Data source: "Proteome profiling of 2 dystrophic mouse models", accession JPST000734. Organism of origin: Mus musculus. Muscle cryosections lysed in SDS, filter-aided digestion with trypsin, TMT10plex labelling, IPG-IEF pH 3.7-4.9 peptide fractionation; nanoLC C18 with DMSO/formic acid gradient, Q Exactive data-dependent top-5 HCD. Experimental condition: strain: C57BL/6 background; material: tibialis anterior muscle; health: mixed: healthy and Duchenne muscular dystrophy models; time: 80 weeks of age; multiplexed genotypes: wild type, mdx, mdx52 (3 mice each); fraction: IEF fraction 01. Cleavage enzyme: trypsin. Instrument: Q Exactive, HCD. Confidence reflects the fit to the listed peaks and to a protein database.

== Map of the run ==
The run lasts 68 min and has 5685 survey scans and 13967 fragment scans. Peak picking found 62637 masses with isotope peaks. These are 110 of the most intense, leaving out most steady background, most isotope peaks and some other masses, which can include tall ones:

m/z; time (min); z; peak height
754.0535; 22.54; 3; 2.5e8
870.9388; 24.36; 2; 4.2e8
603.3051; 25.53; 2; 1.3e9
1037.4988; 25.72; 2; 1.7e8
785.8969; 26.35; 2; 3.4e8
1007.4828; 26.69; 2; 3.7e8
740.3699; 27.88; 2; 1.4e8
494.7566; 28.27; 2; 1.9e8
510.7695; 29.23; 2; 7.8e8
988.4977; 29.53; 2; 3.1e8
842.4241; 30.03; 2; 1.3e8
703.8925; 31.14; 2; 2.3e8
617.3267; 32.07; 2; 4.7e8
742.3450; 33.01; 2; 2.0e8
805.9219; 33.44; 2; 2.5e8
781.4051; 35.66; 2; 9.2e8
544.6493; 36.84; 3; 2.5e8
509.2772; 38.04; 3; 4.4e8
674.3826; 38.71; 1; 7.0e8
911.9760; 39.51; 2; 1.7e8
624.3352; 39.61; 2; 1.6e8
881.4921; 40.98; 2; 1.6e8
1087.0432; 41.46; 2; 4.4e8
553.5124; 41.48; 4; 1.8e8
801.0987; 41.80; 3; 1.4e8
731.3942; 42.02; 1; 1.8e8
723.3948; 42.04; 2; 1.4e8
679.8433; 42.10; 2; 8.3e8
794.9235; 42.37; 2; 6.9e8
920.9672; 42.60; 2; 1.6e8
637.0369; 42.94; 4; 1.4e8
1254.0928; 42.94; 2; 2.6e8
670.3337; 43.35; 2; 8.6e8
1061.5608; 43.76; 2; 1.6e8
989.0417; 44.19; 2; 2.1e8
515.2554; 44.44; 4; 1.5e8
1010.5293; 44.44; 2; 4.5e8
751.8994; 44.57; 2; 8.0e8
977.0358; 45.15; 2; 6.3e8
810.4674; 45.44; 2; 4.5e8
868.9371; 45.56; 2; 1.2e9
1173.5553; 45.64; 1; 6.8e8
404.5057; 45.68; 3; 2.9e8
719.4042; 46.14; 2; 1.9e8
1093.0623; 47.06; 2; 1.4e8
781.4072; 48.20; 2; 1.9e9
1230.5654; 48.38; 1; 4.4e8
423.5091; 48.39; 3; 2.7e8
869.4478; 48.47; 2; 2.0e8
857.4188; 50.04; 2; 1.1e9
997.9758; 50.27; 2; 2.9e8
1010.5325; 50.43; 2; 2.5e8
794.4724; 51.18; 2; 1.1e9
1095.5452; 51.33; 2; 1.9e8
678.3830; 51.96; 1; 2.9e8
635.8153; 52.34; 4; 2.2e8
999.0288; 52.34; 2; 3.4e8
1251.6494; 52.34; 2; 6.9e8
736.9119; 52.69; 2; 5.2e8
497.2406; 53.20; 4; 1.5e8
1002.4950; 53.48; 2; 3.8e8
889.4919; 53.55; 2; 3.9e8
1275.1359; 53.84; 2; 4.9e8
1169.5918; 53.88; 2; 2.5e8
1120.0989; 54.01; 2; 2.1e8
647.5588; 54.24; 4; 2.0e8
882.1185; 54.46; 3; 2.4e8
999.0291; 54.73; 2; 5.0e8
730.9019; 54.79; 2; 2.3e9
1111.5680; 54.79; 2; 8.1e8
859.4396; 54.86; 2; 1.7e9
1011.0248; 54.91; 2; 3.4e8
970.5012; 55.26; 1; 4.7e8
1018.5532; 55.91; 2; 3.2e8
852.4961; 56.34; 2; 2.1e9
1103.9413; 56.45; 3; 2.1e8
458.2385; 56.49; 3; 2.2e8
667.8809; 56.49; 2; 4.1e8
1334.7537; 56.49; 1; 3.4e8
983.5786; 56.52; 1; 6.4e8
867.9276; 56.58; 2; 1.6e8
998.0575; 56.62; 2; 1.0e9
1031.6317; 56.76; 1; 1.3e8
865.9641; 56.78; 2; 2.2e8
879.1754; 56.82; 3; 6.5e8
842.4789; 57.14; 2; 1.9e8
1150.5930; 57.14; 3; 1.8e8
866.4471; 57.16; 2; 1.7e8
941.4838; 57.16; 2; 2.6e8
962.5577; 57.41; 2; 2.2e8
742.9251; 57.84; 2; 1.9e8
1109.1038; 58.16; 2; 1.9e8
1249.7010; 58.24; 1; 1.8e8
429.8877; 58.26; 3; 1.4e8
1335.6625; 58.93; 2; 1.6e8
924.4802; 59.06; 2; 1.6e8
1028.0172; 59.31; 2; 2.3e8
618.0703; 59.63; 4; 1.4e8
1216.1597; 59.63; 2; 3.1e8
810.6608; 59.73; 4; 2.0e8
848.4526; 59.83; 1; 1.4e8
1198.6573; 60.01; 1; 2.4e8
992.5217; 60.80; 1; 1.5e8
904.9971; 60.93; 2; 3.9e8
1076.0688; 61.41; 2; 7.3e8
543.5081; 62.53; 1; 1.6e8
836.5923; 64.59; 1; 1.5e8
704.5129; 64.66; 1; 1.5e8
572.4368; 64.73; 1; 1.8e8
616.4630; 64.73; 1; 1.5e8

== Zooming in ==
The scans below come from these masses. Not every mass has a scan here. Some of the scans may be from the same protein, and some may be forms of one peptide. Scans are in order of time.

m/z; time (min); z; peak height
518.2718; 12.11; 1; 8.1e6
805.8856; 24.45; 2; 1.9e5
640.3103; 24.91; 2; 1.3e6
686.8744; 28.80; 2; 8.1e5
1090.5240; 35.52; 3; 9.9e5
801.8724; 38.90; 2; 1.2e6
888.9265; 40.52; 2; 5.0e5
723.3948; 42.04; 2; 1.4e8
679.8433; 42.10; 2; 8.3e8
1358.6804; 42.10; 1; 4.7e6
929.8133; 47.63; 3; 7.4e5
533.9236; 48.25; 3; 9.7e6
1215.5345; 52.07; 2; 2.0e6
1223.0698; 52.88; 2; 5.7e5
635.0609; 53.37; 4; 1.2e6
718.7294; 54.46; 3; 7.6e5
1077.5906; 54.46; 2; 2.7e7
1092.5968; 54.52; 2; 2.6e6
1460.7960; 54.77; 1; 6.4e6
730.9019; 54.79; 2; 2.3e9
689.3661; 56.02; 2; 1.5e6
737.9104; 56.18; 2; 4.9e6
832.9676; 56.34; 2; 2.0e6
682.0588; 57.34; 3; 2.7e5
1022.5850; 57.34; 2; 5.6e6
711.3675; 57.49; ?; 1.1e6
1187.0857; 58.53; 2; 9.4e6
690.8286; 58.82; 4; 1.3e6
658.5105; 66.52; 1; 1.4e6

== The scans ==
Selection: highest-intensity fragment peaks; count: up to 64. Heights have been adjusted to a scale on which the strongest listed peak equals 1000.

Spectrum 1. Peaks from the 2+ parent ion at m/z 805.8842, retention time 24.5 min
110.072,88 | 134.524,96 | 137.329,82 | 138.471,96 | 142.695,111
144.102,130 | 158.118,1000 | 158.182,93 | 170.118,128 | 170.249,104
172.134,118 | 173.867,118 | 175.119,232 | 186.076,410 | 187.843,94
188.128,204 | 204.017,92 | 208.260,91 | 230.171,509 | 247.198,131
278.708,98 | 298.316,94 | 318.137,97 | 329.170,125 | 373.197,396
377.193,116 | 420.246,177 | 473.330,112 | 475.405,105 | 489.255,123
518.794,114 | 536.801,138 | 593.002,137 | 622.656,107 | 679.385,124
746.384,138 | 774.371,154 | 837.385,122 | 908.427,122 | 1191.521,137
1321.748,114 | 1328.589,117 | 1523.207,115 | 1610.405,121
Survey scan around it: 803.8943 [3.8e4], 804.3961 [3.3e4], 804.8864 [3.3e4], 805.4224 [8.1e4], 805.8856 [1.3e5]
Sequence: no peptide assigned

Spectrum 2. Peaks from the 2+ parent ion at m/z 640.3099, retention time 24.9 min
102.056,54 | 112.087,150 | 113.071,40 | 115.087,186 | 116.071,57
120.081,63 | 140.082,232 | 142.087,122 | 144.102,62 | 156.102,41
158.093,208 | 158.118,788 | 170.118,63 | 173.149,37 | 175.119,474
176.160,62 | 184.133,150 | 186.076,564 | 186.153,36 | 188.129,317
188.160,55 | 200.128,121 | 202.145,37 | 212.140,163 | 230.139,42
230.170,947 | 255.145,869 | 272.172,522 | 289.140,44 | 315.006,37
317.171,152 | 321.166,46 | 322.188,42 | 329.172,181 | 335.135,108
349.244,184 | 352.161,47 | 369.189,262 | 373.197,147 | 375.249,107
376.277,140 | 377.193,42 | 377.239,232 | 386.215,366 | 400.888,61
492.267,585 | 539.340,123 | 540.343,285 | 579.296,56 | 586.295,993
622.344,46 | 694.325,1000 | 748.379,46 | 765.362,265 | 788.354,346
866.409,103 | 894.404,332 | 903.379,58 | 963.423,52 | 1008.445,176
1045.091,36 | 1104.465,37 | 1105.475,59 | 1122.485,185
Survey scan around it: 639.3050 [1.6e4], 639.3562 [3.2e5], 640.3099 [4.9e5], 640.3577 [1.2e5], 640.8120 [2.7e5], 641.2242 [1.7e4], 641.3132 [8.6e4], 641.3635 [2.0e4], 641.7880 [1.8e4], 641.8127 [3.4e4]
Sequence: [+229.1629]-FDSDAENPR, very high
Interpreted peaks:
  175.119 y1
  272.172 y2
  386.215 y3
  586.295 y5
  788.354 y7
  903.379 y8
  377.239 b1
  492.267 b2
  579.296 b3
  694.325 b4
  765.362 b5
  894.404 b6
  1008.445 b7
  158.093 y1-NH3
  255.145 y2-NH3
  369.189 y3-NH3
  349.244 a1
  866.409 a6
  102.056 immonium E
  112.087 immonium R-NH3
  120.081 immonium F
  230.170 whole tag

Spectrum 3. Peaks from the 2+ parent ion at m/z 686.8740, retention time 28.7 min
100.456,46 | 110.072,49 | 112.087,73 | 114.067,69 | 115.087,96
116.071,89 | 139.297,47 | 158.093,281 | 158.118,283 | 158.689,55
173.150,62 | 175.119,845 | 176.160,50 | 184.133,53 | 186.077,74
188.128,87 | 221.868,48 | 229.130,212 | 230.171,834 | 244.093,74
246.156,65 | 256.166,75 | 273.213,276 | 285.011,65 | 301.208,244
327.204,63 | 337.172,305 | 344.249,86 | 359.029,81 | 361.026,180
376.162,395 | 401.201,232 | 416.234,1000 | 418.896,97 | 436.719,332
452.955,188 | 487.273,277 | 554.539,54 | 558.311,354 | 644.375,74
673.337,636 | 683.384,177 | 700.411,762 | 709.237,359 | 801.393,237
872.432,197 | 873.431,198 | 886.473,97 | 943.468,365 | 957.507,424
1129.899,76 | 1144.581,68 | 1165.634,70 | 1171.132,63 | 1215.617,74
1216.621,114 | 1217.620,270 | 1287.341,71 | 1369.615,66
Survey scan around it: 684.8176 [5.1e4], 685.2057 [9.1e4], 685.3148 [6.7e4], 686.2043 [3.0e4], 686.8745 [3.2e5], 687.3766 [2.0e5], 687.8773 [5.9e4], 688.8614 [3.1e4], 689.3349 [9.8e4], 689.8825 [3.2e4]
Sequence: [+229.1629]-ADAADQAALAAR, very high
Interpreted peaks:
  175.119 y1
  246.156 y2
  700.411 y7
  886.473 y9
  957.507 y10
  301.208 b1
  416.234 b2
  487.273 b3
  558.311 b4
  673.337 b5
  801.393 b6
  872.432 b7
  943.468 b8
  158.093 y1-NH3
  229.130 y2-NH3
  683.384 y7-NH3
  273.213 a1
  244.093 int DQ
  256.166 int AAL
  327.204 int AALA
  112.087 immonium R-NH3
  230.171 whole tag
  873.431 b7 13C

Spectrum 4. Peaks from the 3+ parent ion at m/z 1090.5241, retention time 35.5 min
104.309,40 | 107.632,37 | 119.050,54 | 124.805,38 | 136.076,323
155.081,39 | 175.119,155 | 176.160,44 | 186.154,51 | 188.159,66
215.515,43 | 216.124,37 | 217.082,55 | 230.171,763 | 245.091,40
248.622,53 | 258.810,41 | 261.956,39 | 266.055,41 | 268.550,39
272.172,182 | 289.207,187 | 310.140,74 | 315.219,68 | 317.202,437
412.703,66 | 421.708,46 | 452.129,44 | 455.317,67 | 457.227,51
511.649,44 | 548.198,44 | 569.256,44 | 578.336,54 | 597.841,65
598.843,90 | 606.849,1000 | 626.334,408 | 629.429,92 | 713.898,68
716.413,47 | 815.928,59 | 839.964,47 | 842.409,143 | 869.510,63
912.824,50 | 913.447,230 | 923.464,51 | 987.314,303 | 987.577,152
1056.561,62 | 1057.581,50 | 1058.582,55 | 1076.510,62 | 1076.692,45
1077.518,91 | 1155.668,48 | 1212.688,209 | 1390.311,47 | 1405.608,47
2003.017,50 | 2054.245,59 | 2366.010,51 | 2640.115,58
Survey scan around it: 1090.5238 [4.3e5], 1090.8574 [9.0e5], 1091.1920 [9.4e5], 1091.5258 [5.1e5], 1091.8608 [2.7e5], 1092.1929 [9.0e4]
Sequence: [+229.1629]-SPPDSEAYYGETDSDVDGPATQEK[+229.1629]PR, high
Interpreted peaks:
  175.119 y1
  272.172 y2
  629.429 y3
  315.219 y3++
  987.577 y6
  1155.668 y8
  578.336 y8++
  1212.688 y9
  606.849 y9++
  713.898 y11++
  317.202 b1
  626.334 b4
  842.409 b6
  913.447 b7
  1076.510 b8
  869.510 y5-NH3
  597.841 y9-H2O++
  2366.010 b21-H2O
  289.207 a1
  155.081 int GP
  217.082 int SE
  310.140 int PPD
  455.317 int K[+229.1629]P
  716.413 int TQEK[+229.1629]
  136.076 immonium Y
  230.171 whole tag

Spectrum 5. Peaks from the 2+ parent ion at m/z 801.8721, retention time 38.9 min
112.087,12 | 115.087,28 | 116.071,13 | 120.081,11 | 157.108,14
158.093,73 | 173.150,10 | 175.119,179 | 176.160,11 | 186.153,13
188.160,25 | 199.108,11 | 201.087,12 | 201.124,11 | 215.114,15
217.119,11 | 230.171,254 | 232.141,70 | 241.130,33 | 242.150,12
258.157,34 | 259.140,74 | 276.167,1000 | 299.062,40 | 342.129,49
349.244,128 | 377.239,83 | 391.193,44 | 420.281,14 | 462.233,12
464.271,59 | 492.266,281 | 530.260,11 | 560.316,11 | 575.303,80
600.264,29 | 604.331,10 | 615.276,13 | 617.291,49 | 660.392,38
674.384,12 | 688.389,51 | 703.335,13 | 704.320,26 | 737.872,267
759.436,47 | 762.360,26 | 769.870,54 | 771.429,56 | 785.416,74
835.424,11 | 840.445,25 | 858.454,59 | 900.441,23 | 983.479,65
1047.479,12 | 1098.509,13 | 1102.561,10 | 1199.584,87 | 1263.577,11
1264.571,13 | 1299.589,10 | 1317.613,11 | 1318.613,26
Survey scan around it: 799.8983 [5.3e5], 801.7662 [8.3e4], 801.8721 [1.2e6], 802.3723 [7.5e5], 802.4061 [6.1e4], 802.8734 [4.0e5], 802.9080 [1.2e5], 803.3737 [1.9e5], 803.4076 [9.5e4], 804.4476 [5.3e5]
Sequence: [+229.1629]-FDM[+15.9949]LM[+15.9949]SPEDTR, very high
Interpreted peaks:
  175.119 y1
  276.167 y2
  391.193 y3
  617.291 y5
  704.320 y6
  377.239 b1
  492.266 b2
  157.108 y1-H2O
  158.093 y1-NH3
  258.157 y2-H2O
  259.140 y2-NH3
  600.264 y5-NH3
  900.441 y8-CH4SO
  1047.479 y9-CH4SO
  575.303 b3-CH4SO
  688.389 b4-CH4SO
  835.424 b5-CH4SO
  1263.577 b9-CH4SO
  349.244 a1
  464.271 a2
  769.870 precursor-CH4SO++
  342.129 int PED
  112.087 immonium R-NH3
  120.081 immonium F
  230.171 whole tag
  1264.571 b9-CH4SO 13C

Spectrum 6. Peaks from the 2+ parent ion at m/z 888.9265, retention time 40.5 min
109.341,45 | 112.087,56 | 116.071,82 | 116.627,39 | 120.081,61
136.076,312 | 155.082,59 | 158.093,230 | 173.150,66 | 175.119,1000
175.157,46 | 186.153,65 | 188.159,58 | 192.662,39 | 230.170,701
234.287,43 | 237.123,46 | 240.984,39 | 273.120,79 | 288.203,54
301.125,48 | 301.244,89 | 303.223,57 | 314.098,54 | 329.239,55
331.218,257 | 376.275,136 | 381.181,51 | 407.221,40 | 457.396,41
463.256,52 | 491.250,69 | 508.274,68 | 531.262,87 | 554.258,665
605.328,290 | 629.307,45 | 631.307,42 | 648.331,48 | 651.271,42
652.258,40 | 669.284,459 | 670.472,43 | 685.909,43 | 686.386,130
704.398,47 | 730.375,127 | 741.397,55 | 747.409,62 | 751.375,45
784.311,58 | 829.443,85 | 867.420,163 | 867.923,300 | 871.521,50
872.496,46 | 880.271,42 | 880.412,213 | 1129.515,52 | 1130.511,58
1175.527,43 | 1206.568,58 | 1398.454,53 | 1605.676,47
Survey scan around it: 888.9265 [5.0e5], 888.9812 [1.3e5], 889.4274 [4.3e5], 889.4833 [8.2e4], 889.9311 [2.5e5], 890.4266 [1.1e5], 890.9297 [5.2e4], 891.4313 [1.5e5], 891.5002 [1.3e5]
Sequence: [+229.1629]-TC[+57.0215]RVVFDDTYDR isolated at M+1, high
Interpreted peaks:
  175.119 y1
  554.258 y4
  669.284 y5
  784.311 y6
  1129.515 y9
  331.218 b1
  491.250 b2
  158.093 y1-NH3
  273.120 y2-NH3
  651.271 y5-H2O
  652.258 y5-NH3
  303.223 a1
  463.256 a2
  112.087 immonium R-NH3
  120.081 immonium F
  136.076 immonium Y
  230.170 whole tag
  1130.511 y9 13C

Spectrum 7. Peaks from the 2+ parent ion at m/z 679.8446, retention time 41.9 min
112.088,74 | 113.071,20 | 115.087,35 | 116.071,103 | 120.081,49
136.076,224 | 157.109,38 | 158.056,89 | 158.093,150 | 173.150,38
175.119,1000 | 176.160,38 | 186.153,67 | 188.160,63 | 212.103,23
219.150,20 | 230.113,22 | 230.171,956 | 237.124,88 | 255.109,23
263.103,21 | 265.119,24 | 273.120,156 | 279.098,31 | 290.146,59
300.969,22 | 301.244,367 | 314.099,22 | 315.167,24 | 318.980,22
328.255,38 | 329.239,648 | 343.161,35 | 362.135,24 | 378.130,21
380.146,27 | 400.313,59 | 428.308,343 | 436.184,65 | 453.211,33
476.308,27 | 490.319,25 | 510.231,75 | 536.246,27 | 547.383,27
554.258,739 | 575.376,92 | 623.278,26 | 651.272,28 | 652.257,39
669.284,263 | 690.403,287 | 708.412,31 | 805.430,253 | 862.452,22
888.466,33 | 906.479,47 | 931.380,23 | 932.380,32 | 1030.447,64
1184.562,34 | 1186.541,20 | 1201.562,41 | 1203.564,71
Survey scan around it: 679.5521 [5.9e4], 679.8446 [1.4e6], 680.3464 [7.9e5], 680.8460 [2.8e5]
Sequence: [+229.1629]-VVFDDTYDR, very high
Interpreted peaks:
  175.119 y1
  290.146 y2
  453.211 y3
  554.258 y4
  669.284 y5
  931.380 y7
  1030.447 y8
  329.239 b1
  428.308 b2
  575.376 b3
  690.403 b4
  805.430 b5
  906.479 b6
  1184.562 b8
  157.109 y1-H2O
  158.093 y1-NH3
  273.120 y2-NH3
  436.184 y3-NH3
  536.246 y4-H2O
  651.272 y5-H2O
  652.257 y5-NH3
  888.466 b6-H2O
  301.244 a1
  400.313 a2
  547.383 a3
  237.124 int TY-CO
  263.103 int FD
  265.119 int TY
  279.098 int YD
  362.135 int DTY-H2O
  378.130 int FDD
  380.146 int DTY
  112.088 immonium R-NH3
  120.081 immonium F
  136.076 immonium Y
  230.171 whole tag

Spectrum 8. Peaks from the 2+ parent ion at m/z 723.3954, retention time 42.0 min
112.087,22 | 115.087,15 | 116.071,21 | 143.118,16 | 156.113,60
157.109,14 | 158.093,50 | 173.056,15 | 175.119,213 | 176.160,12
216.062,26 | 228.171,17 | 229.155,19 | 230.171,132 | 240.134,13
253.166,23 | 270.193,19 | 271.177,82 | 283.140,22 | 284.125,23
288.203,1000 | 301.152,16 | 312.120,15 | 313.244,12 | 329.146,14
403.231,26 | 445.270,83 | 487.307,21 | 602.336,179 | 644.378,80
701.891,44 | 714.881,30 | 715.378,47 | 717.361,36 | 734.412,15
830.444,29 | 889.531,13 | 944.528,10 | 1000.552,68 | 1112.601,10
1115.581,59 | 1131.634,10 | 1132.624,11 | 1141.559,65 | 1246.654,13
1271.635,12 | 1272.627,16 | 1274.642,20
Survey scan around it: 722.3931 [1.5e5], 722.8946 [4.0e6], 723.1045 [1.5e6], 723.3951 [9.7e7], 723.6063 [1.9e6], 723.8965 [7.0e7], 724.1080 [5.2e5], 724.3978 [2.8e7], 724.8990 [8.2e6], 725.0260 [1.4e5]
Sequence: [+229.1629]-TPRM[+15.9949]TPNDLR, low
Interpreted peaks:
  175.119 y1
  288.203 y2
  403.231 y3
  715.378 y6
  157.109 y1-H2O
  158.093 y1-NH3
  270.193 y2-H2O
  271.177 y2-NH3
  1141.559 b8-NH3
  714.881 precursor-NH3++
  112.087 immonium R-NH3
  230.171 whole tag

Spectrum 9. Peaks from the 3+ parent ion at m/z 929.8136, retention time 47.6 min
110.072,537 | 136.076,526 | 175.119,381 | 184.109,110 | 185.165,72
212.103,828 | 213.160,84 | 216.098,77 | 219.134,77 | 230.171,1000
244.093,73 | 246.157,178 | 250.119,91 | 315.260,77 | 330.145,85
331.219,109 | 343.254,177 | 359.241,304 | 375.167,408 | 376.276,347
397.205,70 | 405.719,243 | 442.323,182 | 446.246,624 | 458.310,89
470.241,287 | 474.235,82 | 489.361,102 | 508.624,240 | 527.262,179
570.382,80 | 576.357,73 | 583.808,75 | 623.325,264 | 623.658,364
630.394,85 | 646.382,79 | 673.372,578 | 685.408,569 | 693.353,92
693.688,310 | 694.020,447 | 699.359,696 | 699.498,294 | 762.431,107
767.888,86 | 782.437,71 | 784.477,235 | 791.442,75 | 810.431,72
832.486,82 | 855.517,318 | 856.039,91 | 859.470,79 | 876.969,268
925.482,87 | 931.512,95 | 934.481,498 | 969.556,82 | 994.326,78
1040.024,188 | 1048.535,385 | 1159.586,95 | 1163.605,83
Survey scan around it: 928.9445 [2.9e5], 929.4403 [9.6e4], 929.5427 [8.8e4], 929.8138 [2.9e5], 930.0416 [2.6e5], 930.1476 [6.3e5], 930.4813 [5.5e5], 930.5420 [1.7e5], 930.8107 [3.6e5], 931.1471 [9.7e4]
Sequence: [+229.1629]-TDLNHENLK[+229.1629]GGDDLDPNYVLS, very high
Interpreted peaks:
  219.134 y2
  331.219 b1
  446.246 b2
  673.372 b4
  810.431 b5
  405.719 b5++
  470.241 b6++
  527.262 b7++
  583.808 b8++
  762.431 b9++
  876.969 b12++
  934.481 b13++
  1048.535 b15++
  397.205 b5-NH3++
  782.437 b10-NH3++
  925.482 b13-H2O++
  1040.024 b15-NH3++
  375.167 int PNY
  474.235 int PNYV
  110.072 immonium H
  136.076 immonium Y
  230.171 whole tag

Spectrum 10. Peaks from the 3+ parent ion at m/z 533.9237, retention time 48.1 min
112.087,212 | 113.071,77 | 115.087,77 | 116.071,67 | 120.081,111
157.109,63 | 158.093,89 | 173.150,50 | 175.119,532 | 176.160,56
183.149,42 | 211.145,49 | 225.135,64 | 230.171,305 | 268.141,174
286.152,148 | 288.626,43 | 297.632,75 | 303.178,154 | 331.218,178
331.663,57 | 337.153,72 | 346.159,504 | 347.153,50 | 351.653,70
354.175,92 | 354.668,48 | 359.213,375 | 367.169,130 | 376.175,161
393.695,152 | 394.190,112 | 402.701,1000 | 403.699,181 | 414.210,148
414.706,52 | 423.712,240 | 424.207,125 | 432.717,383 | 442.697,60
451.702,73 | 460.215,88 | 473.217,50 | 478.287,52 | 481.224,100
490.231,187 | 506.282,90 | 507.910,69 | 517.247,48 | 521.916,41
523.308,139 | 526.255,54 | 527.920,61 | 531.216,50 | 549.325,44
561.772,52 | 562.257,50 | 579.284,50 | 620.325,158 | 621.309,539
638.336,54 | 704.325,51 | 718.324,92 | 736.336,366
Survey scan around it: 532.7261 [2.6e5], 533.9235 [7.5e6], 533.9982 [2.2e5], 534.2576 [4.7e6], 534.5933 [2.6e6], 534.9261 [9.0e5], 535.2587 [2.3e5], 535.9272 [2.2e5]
Sequence: unassigned

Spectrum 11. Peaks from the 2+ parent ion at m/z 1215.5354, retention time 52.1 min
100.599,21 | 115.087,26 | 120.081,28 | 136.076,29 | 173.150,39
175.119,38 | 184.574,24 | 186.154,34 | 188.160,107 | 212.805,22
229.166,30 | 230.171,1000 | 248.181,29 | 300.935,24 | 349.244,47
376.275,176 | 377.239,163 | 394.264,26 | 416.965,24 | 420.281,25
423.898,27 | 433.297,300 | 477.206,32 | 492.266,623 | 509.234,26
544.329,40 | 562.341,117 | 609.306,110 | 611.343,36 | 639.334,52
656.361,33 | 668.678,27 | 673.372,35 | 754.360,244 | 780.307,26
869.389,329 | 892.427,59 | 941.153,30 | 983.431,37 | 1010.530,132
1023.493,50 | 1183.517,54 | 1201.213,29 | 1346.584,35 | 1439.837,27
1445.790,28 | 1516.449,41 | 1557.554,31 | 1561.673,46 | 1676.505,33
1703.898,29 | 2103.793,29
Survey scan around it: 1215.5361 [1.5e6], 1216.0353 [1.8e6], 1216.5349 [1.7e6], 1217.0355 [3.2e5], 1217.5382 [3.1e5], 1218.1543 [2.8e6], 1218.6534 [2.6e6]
Sequence: [+229.1629]-FDFDDGGTYC[+57.0215]GGW[+31.9898]EEGK[+229.1629], high
Interpreted peaks:
  376.275 y1
  433.297 y2
  562.341 y3
  1023.493 y7
  1183.517 y8
  1346.584 y9
  1561.673 y12
  377.239 b1
  492.266 b2
  639.334 b3
  754.360 b4
  869.389 b5
  983.431 b7
  544.329 y3-H2O
  673.372 y4-H2O
  892.427 y5-NH3
  349.244 a1
  611.343 a3
  120.081 immonium F
  136.076 immonium Y
  230.171 whole tag

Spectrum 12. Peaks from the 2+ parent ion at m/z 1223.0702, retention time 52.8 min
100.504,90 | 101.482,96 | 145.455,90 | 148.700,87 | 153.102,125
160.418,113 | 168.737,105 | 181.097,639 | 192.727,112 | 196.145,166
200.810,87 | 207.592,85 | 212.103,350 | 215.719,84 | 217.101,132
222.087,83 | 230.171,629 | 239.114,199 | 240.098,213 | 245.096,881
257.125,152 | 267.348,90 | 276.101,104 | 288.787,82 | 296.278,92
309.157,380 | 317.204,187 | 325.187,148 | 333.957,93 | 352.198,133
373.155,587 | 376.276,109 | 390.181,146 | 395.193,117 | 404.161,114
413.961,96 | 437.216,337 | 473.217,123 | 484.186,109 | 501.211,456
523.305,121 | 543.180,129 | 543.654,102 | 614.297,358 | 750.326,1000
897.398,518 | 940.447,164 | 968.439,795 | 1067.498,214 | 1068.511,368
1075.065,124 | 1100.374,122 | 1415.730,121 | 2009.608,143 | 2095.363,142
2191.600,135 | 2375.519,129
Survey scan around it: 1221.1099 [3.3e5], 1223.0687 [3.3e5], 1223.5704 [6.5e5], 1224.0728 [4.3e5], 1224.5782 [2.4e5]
Sequence: [+229.1629]-STGC[+57.0215]DFAVSPNLM[+15.9949]PM[+15.9949]QQIST, high
Interpreted peaks:
  317.204 b1
  750.326 b5
  897.398 b6
  968.439 b7
  1067.498 b8
  940.447 a7
  325.187 int PNL
  373.155 int PM[+15.9949]Q
  404.161 int M[+15.9949]QQ
  501.211 int PM[+15.9949]QQ
  614.297 int PM[+15.9949]QQI
  230.171 whole tag

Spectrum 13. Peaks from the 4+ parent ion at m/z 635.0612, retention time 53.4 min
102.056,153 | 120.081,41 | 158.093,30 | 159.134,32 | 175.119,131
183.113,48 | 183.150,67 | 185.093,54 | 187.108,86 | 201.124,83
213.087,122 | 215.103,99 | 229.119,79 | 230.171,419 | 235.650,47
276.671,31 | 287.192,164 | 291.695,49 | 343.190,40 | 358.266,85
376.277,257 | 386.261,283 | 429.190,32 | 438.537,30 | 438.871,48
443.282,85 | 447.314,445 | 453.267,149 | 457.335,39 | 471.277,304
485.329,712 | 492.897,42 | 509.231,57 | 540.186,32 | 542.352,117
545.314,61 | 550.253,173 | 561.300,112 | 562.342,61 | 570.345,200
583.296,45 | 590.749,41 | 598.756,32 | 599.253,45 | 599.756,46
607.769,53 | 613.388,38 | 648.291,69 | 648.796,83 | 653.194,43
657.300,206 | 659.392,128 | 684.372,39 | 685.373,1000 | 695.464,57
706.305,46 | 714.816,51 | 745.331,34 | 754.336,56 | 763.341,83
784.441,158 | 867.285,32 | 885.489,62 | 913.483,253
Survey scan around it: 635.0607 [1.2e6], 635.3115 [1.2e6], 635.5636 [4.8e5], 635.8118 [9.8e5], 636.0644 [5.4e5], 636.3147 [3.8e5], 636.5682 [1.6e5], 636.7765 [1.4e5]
Sequence: [+229.1629]-GPSVDVEVPDVDLEC[+57.0215]PDAK[+229.1629] plus a calcium ion in place of two protons (+37.947 Da), site not determined, high
Interpreted peaks:
  376.277 y1
  447.314 y2
  562.342 y3
  659.392 y4
  550.253 y7++
  607.769 y8++
  657.300 y9++
  714.816 y10++
  763.341 y11++
  287.192 b1
  471.277 b3
  570.345 b4
  685.373 b5
  784.441 b6
  913.483 b7
  358.266 y1-H2O
  545.314 y3-NH3
  598.756 y8-H2O++
  599.253 y8-NH3++
  648.291 y9-H2O++
  706.305 y10-NH3++
  754.336 y11-H2O++
  453.267 b3-H2O
  443.282 a3
  542.352 a4
  885.489 a7
  185.093 int PS
  187.108 int SV
  201.124 int VE-CO
  213.087 int PD
  215.103 int VD
  229.119 int VE
  102.056 immonium E
  230.171 whole tag
  599.756 y8-NH3++ 13C
  648.796 y9-H2O++ 13C

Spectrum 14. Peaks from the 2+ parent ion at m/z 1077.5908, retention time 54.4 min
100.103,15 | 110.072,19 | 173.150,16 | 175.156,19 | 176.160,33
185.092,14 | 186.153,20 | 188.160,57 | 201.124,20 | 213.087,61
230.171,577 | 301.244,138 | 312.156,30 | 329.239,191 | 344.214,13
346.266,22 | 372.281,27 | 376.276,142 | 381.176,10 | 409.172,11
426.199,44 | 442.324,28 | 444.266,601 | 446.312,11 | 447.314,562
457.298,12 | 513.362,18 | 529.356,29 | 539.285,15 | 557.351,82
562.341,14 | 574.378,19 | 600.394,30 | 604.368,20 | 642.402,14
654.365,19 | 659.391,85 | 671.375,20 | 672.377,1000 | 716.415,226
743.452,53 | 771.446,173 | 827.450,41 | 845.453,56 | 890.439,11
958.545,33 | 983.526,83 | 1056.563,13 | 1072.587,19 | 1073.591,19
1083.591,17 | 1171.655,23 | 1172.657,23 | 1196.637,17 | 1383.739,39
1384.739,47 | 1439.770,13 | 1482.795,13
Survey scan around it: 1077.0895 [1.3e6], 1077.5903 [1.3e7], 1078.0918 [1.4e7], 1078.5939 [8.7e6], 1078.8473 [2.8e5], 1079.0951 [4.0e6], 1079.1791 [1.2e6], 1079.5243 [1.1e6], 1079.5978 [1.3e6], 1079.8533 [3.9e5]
Sequence: [+229.1629]-VDIDVPDVNIEGPDAK[+229.1629], very high
Interpreted peaks:
  376.276 y1
  447.314 y2
  562.341 y3
  659.391 y4
  716.415 y5
  845.453 y6
  958.545 y7
  1072.587 y8
  1171.655 y9
  1383.739 y11
  1482.795 y12
  329.239 b1
  444.266 b2
  557.351 b3
  672.377 b4
  771.446 b5
  983.526 b7
  1196.637 b9
  827.450 y6-H2O
  654.365 b4-H2O
  301.244 a1
  529.356 a3
  743.452 a5
  185.092 int PD-CO
  213.087 int PD
  312.156 int DVP
  426.199 int PDVN
  539.285 int PDVNI
  230.171 whole tag
  1073.591 y8 13C
  1172.657 y9 13C
  1384.739 y11 13C

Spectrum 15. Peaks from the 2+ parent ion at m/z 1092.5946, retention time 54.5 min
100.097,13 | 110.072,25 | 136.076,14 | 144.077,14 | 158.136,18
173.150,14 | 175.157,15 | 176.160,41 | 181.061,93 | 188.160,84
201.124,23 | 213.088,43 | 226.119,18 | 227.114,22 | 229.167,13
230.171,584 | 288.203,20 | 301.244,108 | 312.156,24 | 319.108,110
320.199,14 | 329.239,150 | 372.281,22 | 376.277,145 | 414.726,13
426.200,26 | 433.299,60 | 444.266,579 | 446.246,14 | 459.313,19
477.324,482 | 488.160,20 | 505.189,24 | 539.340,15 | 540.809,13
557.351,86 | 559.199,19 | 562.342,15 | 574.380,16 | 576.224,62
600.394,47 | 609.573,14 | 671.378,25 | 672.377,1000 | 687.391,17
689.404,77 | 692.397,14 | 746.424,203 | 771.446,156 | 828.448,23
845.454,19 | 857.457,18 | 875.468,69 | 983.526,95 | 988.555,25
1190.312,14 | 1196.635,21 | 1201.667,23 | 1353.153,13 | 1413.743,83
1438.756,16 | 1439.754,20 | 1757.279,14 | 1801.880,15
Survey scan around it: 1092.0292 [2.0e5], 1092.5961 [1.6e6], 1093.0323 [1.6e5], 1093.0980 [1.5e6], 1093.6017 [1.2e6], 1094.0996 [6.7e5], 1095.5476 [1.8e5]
Sequence: [+229.1629]-VDIDVPDVNIEGPDTK[+229.1629], very high
Interpreted peaks:
  376.277 y1
  477.324 y2
  689.404 y4
  746.424 y5
  875.468 y6
  988.555 y7
  1201.667 y9
  1413.743 y11
  329.239 b1
  444.266 b2
  557.351 b3
  672.377 b4
  771.446 b5
  983.526 b7
  1196.635 b9
  1438.756 b11
  459.313 y2-H2O
  857.457 y6-H2O
  539.340 b3-H2O
  301.244 a1
  213.088 int PD
  312.156 int DVP
  426.200 int PDVN
  230.171 whole tag
  1439.754 b11 13C

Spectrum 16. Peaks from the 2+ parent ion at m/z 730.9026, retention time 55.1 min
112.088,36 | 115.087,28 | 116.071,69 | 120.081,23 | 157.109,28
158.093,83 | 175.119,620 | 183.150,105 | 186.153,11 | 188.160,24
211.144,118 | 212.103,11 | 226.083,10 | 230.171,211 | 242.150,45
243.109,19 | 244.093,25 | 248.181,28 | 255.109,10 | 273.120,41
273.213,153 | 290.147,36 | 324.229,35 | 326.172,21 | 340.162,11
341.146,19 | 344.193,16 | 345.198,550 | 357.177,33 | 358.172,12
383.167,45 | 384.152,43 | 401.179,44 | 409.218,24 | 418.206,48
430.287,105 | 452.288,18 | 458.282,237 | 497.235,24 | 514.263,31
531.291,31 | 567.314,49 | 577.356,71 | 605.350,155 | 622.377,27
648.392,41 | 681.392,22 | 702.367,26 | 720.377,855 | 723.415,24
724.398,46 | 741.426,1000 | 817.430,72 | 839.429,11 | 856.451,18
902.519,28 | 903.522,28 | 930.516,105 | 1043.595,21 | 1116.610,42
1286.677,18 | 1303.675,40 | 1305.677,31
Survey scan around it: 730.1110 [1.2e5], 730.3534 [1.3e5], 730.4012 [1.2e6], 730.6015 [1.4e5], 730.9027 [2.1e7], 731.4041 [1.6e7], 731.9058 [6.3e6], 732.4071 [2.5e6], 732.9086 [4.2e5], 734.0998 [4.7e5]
Sequence: [+229.1629]-DLFDPIIQDR, very high
Interpreted peaks:
  175.119 y1
  290.147 y2
  418.206 y3
  531.291 y4
  741.426 y6
  856.451 y7
  1116.610 y9
  345.198 b1
  458.282 b2
  605.350 b3
  720.377 b4
  817.430 b5
  930.516 b6
  1043.595 b7
  1286.677 b9
  157.109 y1-H2O
  158.093 y1-NH3
  273.120 y2-NH3
  401.179 y3-NH3
  514.263 y4-NH3
  723.415 y6-H2O
  724.398 y6-NH3
  839.429 y7-NH3
  702.367 b4-H2O
  430.287 a2
  577.356 a3
  902.519 a6
  183.150 int PI-CO
  211.144 int PI
  242.150 int IQ
  244.093 int QD
  324.229 int PII
  326.172 int DPI
  357.177 int IQD
  452.288 int PIIQ
  567.314 int PIIQD
  112.088 immonium R-NH3
  120.081 immonium F
  230.171 whole tag
  903.522 a6 13C

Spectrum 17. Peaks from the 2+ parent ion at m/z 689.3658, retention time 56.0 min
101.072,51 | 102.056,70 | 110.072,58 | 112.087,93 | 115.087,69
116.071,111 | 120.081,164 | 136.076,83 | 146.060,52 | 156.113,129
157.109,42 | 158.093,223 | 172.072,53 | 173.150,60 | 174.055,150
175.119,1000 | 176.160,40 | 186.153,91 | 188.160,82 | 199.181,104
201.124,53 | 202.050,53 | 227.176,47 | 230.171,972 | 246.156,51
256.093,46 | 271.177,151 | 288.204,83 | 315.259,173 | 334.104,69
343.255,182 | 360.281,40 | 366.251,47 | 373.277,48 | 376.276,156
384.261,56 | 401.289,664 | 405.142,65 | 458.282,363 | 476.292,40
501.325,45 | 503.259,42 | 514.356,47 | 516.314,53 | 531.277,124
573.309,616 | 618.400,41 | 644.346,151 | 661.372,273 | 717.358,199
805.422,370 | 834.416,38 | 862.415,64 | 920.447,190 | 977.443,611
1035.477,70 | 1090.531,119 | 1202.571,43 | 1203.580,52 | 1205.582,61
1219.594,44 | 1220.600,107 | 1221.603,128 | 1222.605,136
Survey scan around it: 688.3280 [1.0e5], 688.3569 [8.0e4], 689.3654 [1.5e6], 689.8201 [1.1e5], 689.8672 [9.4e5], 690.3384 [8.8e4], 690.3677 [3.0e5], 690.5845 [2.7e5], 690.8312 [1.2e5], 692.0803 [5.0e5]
Sequence: [+229.1629]-LDDAW[+31.9898]DLLR, high
Interpreted peaks:
  175.119 y1
  288.204 y2
  401.289 y3
  516.314 y4
  805.422 y6
  920.447 y7
  1035.477 y8
  343.255 b1
  458.282 b2
  573.309 b3
  644.346 b4
  862.415 b5
  977.443 b6
  1090.531 b7
  157.109 y1-H2O
  158.093 y1-NH3
  271.177 y2-NH3
  384.261 y3-NH3
  717.358 y5-NH3
  315.259 a1
  834.416 a5
  199.181 int LL-CO
  227.176 int LL
  334.104 int W[+31.9898]D
  405.142 int DAW[+31.9898]
  112.087 immonium R-NH3
  230.171 whole tag

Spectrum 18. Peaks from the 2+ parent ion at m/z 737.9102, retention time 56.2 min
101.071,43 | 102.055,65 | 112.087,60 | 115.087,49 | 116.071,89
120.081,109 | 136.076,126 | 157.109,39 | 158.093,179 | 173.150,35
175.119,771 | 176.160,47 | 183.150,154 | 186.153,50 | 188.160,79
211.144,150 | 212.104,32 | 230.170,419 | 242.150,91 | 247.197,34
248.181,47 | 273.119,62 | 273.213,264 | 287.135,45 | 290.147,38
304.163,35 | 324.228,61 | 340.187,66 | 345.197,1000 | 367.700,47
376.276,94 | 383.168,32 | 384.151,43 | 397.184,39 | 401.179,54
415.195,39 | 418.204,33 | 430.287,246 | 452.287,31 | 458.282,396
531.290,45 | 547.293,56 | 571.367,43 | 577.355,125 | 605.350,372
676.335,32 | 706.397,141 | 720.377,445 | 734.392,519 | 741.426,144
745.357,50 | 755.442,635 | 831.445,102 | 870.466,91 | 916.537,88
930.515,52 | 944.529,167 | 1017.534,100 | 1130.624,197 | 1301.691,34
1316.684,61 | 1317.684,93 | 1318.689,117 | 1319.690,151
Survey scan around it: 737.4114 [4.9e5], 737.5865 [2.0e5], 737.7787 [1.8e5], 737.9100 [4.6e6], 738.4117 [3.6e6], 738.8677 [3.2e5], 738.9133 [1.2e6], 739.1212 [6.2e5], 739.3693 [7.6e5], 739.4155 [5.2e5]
Sequence: no peptide assigned

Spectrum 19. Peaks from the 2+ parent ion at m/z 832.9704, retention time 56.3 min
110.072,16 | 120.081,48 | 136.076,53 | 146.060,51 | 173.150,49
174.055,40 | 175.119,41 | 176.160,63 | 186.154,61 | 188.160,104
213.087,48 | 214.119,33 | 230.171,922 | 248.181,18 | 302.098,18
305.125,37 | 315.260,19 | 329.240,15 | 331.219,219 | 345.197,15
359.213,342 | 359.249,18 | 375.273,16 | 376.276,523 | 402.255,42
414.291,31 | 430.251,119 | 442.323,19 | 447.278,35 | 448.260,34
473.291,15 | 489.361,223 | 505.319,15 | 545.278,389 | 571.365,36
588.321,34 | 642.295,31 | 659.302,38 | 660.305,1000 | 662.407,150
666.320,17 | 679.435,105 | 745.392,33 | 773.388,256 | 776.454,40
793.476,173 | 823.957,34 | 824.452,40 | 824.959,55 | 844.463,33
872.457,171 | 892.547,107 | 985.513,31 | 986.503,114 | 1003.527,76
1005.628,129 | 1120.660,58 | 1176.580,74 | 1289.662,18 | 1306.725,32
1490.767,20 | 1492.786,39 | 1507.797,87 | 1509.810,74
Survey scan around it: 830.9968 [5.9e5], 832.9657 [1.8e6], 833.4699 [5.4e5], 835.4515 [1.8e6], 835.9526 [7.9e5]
Sequence: [+229.1629]-EADDIVNW[+3.9949]LK[+229.1629], high
Interpreted peaks:
  376.276 y1
  489.361 y2
  679.435 y3
  793.476 y4
  892.547 y5
  1005.628 y6
  1120.660 y7
  1306.725 y9
  359.213 b1
  430.251 b2
  545.278 b3
  660.305 b4
  773.388 b5
  872.457 b6
  986.503 b7
  1176.580 b8
  1289.662 b9
  359.249 y1-NH3
  662.407 y3-NH3
  776.454 y4-NH3
  642.295 b4-H2O
  331.219 a1
  402.255 a2
  745.392 a5
  844.463 a6
  823.957 precursor-H2O++
  824.452 precursor-NH3++
  214.119 int VN
  302.098 int ADD
  305.125 int NW[+3.9949]
  230.171 whole tag
  824.959 precursor-NH3++ 13C

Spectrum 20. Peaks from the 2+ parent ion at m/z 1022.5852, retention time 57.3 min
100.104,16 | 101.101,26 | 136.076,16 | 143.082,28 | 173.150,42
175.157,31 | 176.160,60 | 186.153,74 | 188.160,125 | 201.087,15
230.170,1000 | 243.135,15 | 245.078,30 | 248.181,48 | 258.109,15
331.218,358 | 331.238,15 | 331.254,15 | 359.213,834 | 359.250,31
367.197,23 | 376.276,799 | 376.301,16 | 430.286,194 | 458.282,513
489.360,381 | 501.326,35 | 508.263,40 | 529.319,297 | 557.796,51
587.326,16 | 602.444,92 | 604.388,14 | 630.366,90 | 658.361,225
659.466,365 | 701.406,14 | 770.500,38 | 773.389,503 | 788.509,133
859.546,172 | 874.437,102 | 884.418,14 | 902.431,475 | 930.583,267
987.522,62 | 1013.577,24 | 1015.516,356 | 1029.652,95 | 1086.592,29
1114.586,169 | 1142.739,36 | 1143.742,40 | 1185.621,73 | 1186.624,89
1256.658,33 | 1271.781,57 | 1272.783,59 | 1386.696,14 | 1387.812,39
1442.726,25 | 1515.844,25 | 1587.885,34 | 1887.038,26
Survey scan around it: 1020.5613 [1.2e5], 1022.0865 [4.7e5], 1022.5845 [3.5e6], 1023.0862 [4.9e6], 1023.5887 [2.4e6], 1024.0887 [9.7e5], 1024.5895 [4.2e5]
Sequence: [+229.1629]-EVAEDELVAAEGLLK[+229.1629], very high
Interpreted peaks:
  376.276 y1
  489.360 y2
  602.444 y3
  659.466 y4
  788.509 y5
  859.546 y6
  930.583 y7
  1029.652 y8
  1142.739 y9
  1271.781 y10
  1515.844 y12
  359.213 b1
  458.282 b2
  529.319 b3
  658.361 b4
  773.389 b5
  902.431 b6
  1015.516 b7
  1114.586 b8
  1185.621 b9
  1256.658 b10
  1442.726 b12
  359.250 y1-NH3
  770.500 y5-H2O
  884.418 b6-H2O
  331.218 a1
  430.286 a2
  501.326 a3
  630.366 a4
  874.437 a6
  987.522 a7
  1086.592 a8
  1013.577 precursor-H2O++
  143.082 int AA
  201.087 int AE
  243.135 int EL
  245.078 int ED
  258.109 int AEG
  230.170 whole tag
  1143.742 y9 13C
  1186.624 b9 13C
  1272.783 y10 13C

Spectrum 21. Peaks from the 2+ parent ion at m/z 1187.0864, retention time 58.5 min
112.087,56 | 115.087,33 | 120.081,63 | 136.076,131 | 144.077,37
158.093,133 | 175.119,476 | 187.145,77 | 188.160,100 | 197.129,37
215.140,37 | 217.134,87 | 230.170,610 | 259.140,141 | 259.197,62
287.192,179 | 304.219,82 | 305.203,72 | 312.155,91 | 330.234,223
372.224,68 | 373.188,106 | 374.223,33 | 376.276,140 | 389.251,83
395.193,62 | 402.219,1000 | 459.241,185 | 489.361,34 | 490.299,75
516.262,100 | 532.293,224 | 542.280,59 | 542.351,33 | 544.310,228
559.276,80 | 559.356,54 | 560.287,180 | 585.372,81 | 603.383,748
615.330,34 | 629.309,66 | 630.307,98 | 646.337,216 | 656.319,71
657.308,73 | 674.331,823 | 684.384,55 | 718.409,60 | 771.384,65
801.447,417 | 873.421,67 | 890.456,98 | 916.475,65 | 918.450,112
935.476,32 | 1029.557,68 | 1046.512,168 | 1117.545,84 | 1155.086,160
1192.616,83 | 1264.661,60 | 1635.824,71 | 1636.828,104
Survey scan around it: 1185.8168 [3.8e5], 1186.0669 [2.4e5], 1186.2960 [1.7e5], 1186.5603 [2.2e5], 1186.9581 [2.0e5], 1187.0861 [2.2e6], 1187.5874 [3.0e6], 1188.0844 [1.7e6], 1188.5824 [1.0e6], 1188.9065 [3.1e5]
Sequence: [+229.1629]-GDGTNPFQAYLDM[+15.9949]DLTLTR, very high
Interpreted peaks:
  175.119 y1
  389.251 y3
  490.299 y4
  603.383 y5
  718.409 y6
  287.192 b1
  402.219 b2
  459.241 b3
  560.287 b4
  674.331 b5
  771.384 b6
  918.450 b7
  1046.512 b8
  1117.545 b9
  158.093 y1-NH3
  259.140 y2-NH3
  372.224 y3-NH3
  585.372 y5-H2O
  801.447 y7-CH4SO
  916.475 y8-CH4SO
  1029.557 y9-CH4SO
  1192.616 y10-CH4SO
  542.280 b4-H2O
  656.319 b5-H2O
  657.308 b5-NH3
  259.197 a1
  374.223 a2
  532.293 a4
  646.337 a5
  890.456 a7
  1155.086 precursor-CH4SO++
  187.145 int LT-CO
  197.129 int LT-H2O
  215.140 int LT
  373.188 int PFQ
  112.087 immonium R-NH3
  120.081 immonium F
  136.076 immonium Y
  230.170 whole tag

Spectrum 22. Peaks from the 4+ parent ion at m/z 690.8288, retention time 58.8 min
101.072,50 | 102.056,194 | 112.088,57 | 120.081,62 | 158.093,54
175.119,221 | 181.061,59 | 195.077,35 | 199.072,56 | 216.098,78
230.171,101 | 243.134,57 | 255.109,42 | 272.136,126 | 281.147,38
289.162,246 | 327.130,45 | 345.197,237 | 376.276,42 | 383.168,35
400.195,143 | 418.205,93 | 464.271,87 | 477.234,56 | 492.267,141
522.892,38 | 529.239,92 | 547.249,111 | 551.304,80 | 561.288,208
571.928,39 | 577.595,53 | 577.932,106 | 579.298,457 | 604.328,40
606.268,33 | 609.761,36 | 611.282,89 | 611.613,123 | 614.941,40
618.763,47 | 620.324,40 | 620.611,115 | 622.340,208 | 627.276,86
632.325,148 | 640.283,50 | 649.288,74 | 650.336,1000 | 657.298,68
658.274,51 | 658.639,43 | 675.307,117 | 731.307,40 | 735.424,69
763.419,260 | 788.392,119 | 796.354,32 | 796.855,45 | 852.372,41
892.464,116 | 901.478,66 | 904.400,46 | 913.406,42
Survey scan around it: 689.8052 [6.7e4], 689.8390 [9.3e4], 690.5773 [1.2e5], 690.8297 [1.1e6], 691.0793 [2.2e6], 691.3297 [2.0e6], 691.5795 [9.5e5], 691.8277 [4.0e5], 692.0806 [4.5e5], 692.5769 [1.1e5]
Sequence: [+229.1629]-DFSALESQLQDTQELLQEENR and a calcium ion in place of two protons (+37.947 Da), position not fixed by the fragments, high
Interpreted peaks:
  175.119 y1
  289.162 y2
  418.205 y3
  547.249 y4
  675.307 y5
  788.392 y6
  901.478 y7
  345.197 b1
  492.267 b2
  579.298 b3
  650.336 b4
  763.419 b5
  892.464 b6
  158.093 y1-NH3
  272.136 y2-NH3
  400.195 y3-H2O
  529.239 y4-H2O
  657.298 y5-H2O
  658.274 y5-NH3
  561.288 b3-H2O
  632.325 b4-H2O
  464.271 a2
  551.304 a3
  622.340 a4
  735.424 a5
  216.098 int SQ
  243.134 int LE
  101.072 immonium Q
  102.056 immonium E
  112.088 immonium R-NH3
  120.081 immonium F
  230.171 whole tag

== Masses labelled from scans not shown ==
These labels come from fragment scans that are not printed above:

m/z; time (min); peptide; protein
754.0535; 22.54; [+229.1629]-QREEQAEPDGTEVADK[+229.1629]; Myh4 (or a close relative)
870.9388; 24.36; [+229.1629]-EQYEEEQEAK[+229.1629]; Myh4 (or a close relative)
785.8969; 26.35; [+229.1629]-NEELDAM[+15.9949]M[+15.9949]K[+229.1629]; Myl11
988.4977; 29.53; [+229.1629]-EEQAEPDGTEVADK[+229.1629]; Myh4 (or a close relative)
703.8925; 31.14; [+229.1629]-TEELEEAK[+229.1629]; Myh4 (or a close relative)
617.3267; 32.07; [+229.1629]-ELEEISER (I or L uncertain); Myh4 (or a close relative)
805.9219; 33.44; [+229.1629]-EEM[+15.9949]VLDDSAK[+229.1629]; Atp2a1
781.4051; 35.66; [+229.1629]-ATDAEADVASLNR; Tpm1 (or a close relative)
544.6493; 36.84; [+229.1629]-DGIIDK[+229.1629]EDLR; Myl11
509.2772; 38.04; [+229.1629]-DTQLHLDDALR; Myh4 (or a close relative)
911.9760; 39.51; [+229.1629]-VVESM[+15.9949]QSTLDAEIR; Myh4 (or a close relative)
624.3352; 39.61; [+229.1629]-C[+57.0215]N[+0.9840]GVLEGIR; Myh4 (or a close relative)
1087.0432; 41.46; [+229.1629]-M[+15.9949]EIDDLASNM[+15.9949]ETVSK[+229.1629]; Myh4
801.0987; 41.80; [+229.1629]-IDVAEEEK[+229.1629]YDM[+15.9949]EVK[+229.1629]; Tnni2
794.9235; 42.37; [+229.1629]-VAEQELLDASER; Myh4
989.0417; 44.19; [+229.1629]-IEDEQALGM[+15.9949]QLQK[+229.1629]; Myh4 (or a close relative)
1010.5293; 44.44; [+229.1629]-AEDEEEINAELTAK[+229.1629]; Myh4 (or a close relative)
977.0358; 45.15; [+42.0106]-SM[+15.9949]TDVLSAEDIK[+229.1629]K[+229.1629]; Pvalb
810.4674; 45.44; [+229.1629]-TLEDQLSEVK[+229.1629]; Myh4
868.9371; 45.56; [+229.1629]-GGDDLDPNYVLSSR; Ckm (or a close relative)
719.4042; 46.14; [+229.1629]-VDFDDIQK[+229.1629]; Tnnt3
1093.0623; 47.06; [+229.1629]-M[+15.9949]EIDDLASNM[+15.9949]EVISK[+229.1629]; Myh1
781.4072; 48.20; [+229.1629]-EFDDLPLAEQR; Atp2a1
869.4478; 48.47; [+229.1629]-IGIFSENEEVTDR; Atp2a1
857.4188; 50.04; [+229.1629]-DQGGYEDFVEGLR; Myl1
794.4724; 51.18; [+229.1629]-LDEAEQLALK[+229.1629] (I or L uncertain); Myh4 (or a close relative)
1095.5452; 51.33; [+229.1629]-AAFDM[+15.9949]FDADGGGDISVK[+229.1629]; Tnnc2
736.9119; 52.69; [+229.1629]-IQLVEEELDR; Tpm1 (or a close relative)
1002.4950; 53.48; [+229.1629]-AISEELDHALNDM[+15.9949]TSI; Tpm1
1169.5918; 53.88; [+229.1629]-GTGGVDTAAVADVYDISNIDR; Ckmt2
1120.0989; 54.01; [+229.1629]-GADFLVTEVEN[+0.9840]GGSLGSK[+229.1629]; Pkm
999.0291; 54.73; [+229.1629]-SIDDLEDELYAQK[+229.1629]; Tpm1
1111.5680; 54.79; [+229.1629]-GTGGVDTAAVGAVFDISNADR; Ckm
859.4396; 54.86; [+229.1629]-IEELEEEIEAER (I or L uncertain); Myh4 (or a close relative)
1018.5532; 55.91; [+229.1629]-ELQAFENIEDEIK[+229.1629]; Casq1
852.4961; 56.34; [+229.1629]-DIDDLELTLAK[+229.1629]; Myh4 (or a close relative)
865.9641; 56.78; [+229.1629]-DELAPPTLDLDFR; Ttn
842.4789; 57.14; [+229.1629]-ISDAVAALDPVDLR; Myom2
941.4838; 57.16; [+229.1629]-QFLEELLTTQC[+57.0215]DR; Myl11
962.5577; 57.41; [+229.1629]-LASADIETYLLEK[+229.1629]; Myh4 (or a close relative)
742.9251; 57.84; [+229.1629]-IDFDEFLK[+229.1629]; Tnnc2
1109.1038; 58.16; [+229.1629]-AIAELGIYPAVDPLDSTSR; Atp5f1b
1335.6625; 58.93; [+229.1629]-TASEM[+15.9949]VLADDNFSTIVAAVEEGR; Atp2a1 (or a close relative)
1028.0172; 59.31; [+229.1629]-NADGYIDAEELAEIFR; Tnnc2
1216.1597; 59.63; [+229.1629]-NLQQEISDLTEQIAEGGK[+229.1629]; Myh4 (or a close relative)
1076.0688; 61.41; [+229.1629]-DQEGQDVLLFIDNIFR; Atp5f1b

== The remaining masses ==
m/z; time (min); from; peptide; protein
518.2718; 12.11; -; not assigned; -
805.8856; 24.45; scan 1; not assigned; -
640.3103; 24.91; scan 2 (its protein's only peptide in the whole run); [+229.1629]-FDSDAENPR; H2-D1 (or a close relative) (rests on one peptide)
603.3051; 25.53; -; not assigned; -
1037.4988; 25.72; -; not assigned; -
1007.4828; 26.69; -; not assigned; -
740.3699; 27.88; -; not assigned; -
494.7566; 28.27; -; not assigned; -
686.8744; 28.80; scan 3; [+229.1629]-ADAADQAALAAR; Jph1
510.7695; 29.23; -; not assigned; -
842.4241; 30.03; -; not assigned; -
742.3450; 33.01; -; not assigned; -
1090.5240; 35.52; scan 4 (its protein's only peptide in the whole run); [+229.1629]-SPPDSEAYYGETDSDVDGPATQEK[+229.1629]PR; Synpo2l (rests on one peptide)
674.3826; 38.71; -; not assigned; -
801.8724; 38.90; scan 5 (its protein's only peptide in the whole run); [+229.1629]-FDM[+15.9949]LM[+15.9949]SPEDTR; Lrrc20 (rests on one peptide)
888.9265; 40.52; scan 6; [+229.1629]-TC[+57.0215]RVVFDDTYDR isolated at M+1; Ca3
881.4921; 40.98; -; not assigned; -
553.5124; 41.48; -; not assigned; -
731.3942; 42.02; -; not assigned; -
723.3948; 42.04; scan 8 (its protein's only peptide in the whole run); [+229.1629]-TPRM[+15.9949]TPNDLR (uncertain); Gas2l1, if the peptide is right (rests on one peptide)
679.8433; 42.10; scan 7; [+229.1629]-VVFDDTYDR; Ca3
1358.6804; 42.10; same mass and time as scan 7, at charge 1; [+229.1629]-VVFDDTYDR; Ca3
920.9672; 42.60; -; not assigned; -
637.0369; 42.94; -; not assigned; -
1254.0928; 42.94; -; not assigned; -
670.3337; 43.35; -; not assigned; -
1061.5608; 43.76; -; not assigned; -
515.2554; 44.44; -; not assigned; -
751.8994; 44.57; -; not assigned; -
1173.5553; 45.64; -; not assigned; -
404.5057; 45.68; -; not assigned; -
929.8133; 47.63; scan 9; [+229.1629]-TDLNHENLK[+229.1629]GGDDLDPNYVLS; Ckm
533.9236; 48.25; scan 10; not assigned; -
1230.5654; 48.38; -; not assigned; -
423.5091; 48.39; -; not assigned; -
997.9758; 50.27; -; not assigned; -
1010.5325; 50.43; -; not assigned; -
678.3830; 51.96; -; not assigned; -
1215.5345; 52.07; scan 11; [+229.1629]-FDFDDGGTYC[+57.0215]GGW[+31.9898]EEGK[+229.1629]; Jph1
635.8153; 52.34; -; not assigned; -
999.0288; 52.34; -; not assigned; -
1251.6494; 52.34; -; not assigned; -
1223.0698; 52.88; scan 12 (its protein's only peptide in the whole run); [+229.1629]-STGC[+57.0215]DFAVSPNLM[+15.9949]PM[+15.9949]QQIST; Oxct1 (rests on one peptide)
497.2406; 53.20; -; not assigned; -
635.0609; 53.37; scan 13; [+229.1629]-GPSVDVEVPDVDLEC[+57.0215]PDAK[+229.1629], carrying a calcium ion in place of two protons (+37.947 Da) at an undetermined site; Ahnak
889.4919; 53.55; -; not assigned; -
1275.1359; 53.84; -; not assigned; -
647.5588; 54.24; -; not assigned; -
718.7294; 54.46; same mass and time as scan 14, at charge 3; [+229.1629]-VDIDVPDVNIEGPDAK[+229.1629]; Ahnak
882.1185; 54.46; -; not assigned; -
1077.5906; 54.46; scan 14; [+229.1629]-VDIDVPDVNIEGPDAK[+229.1629]; Ahnak
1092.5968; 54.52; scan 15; [+229.1629]-VDIDVPDVNIEGPDTK[+229.1629]; Ahnak
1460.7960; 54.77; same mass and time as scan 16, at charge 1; [+229.1629]-DLFDPIIQDR; Ckm
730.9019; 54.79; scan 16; [+229.1629]-DLFDPIIQDR; Ckm
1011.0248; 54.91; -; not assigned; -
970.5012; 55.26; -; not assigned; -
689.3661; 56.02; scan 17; [+229.1629]-LDDAW[+31.9898]DLLR; Lama2
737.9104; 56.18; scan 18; not assigned; -
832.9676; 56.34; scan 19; [+229.1629]-EADDIVNW[+3.9949]LK[+229.1629]; P4hb
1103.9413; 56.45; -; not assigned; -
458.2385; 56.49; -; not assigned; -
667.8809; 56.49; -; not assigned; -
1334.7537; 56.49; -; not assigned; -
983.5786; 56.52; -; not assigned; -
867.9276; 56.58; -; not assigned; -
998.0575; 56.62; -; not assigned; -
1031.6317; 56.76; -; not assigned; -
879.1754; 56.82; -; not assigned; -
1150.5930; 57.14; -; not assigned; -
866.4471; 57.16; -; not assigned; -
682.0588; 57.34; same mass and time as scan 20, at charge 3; [+229.1629]-EVAEDELVAAEGLLK[+229.1629]; Lama2
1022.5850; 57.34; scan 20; [+229.1629]-EVAEDELVAAEGLLK[+229.1629]; Lama2
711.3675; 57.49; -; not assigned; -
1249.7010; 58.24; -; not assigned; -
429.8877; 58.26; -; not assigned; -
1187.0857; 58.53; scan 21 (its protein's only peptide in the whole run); [+229.1629]-GDGTNPFQAYLDM[+15.9949]DLTLTR; Rtn2 (rests on one peptide)
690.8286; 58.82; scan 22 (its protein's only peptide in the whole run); [+229.1629]-DFSALESQLQDTQELLQEENR with a calcium ion in place of two protons (+37.947 Da); the site is not settled; Myh9 (rests on one peptide)
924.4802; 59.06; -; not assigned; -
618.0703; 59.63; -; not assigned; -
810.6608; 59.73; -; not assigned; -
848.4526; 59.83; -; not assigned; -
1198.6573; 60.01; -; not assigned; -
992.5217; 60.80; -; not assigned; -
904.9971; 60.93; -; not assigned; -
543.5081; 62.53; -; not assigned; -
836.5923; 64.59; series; probably a PEG-type polymer or detergent, one of a series with steps of C2H4O; -
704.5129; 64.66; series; probably a PEG-type polymer or detergent, one of a series with steps of C2H4O; -
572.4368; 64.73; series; probably a PEG-type polymer or detergent, one of a series with steps of C2H4O; -
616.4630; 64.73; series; probably a PEG-type polymer or detergent, one of a series with steps of C2H4O; -
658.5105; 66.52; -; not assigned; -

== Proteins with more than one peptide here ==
- Scans 3 and 11: 2 peptides of Junctophilin-1 (Jph1, Q9ET80). These scans cover residues 6-22 and 388-399 of its 660 residues.
- Scans 6 and 7: 2 peptides of Carbonic anhydrase 3 (Ca3, P16015). These scans cover residues 65-76 of its 260 residues.
- Scans 9 and 16: 2 peptides of Creatine kinase M-type (Ckm, P07310). These scans cover residues 87-96 and 108-128 of its 381 residues.
- Scans 13, 14 and 15: 3 peptides of AHNAK nucleoprotein (Ahnak, E9Q616). These scans cover residues 1287-1302, 1539-1554 and 1998-2016 of its 5656 residues.
- Scans 17 and 20: 2 peptides of Laminin subunit alpha-2 (Lama2, Q60675). These scans cover residues 1734-1748 and 1779-1787 of its 3118 residues.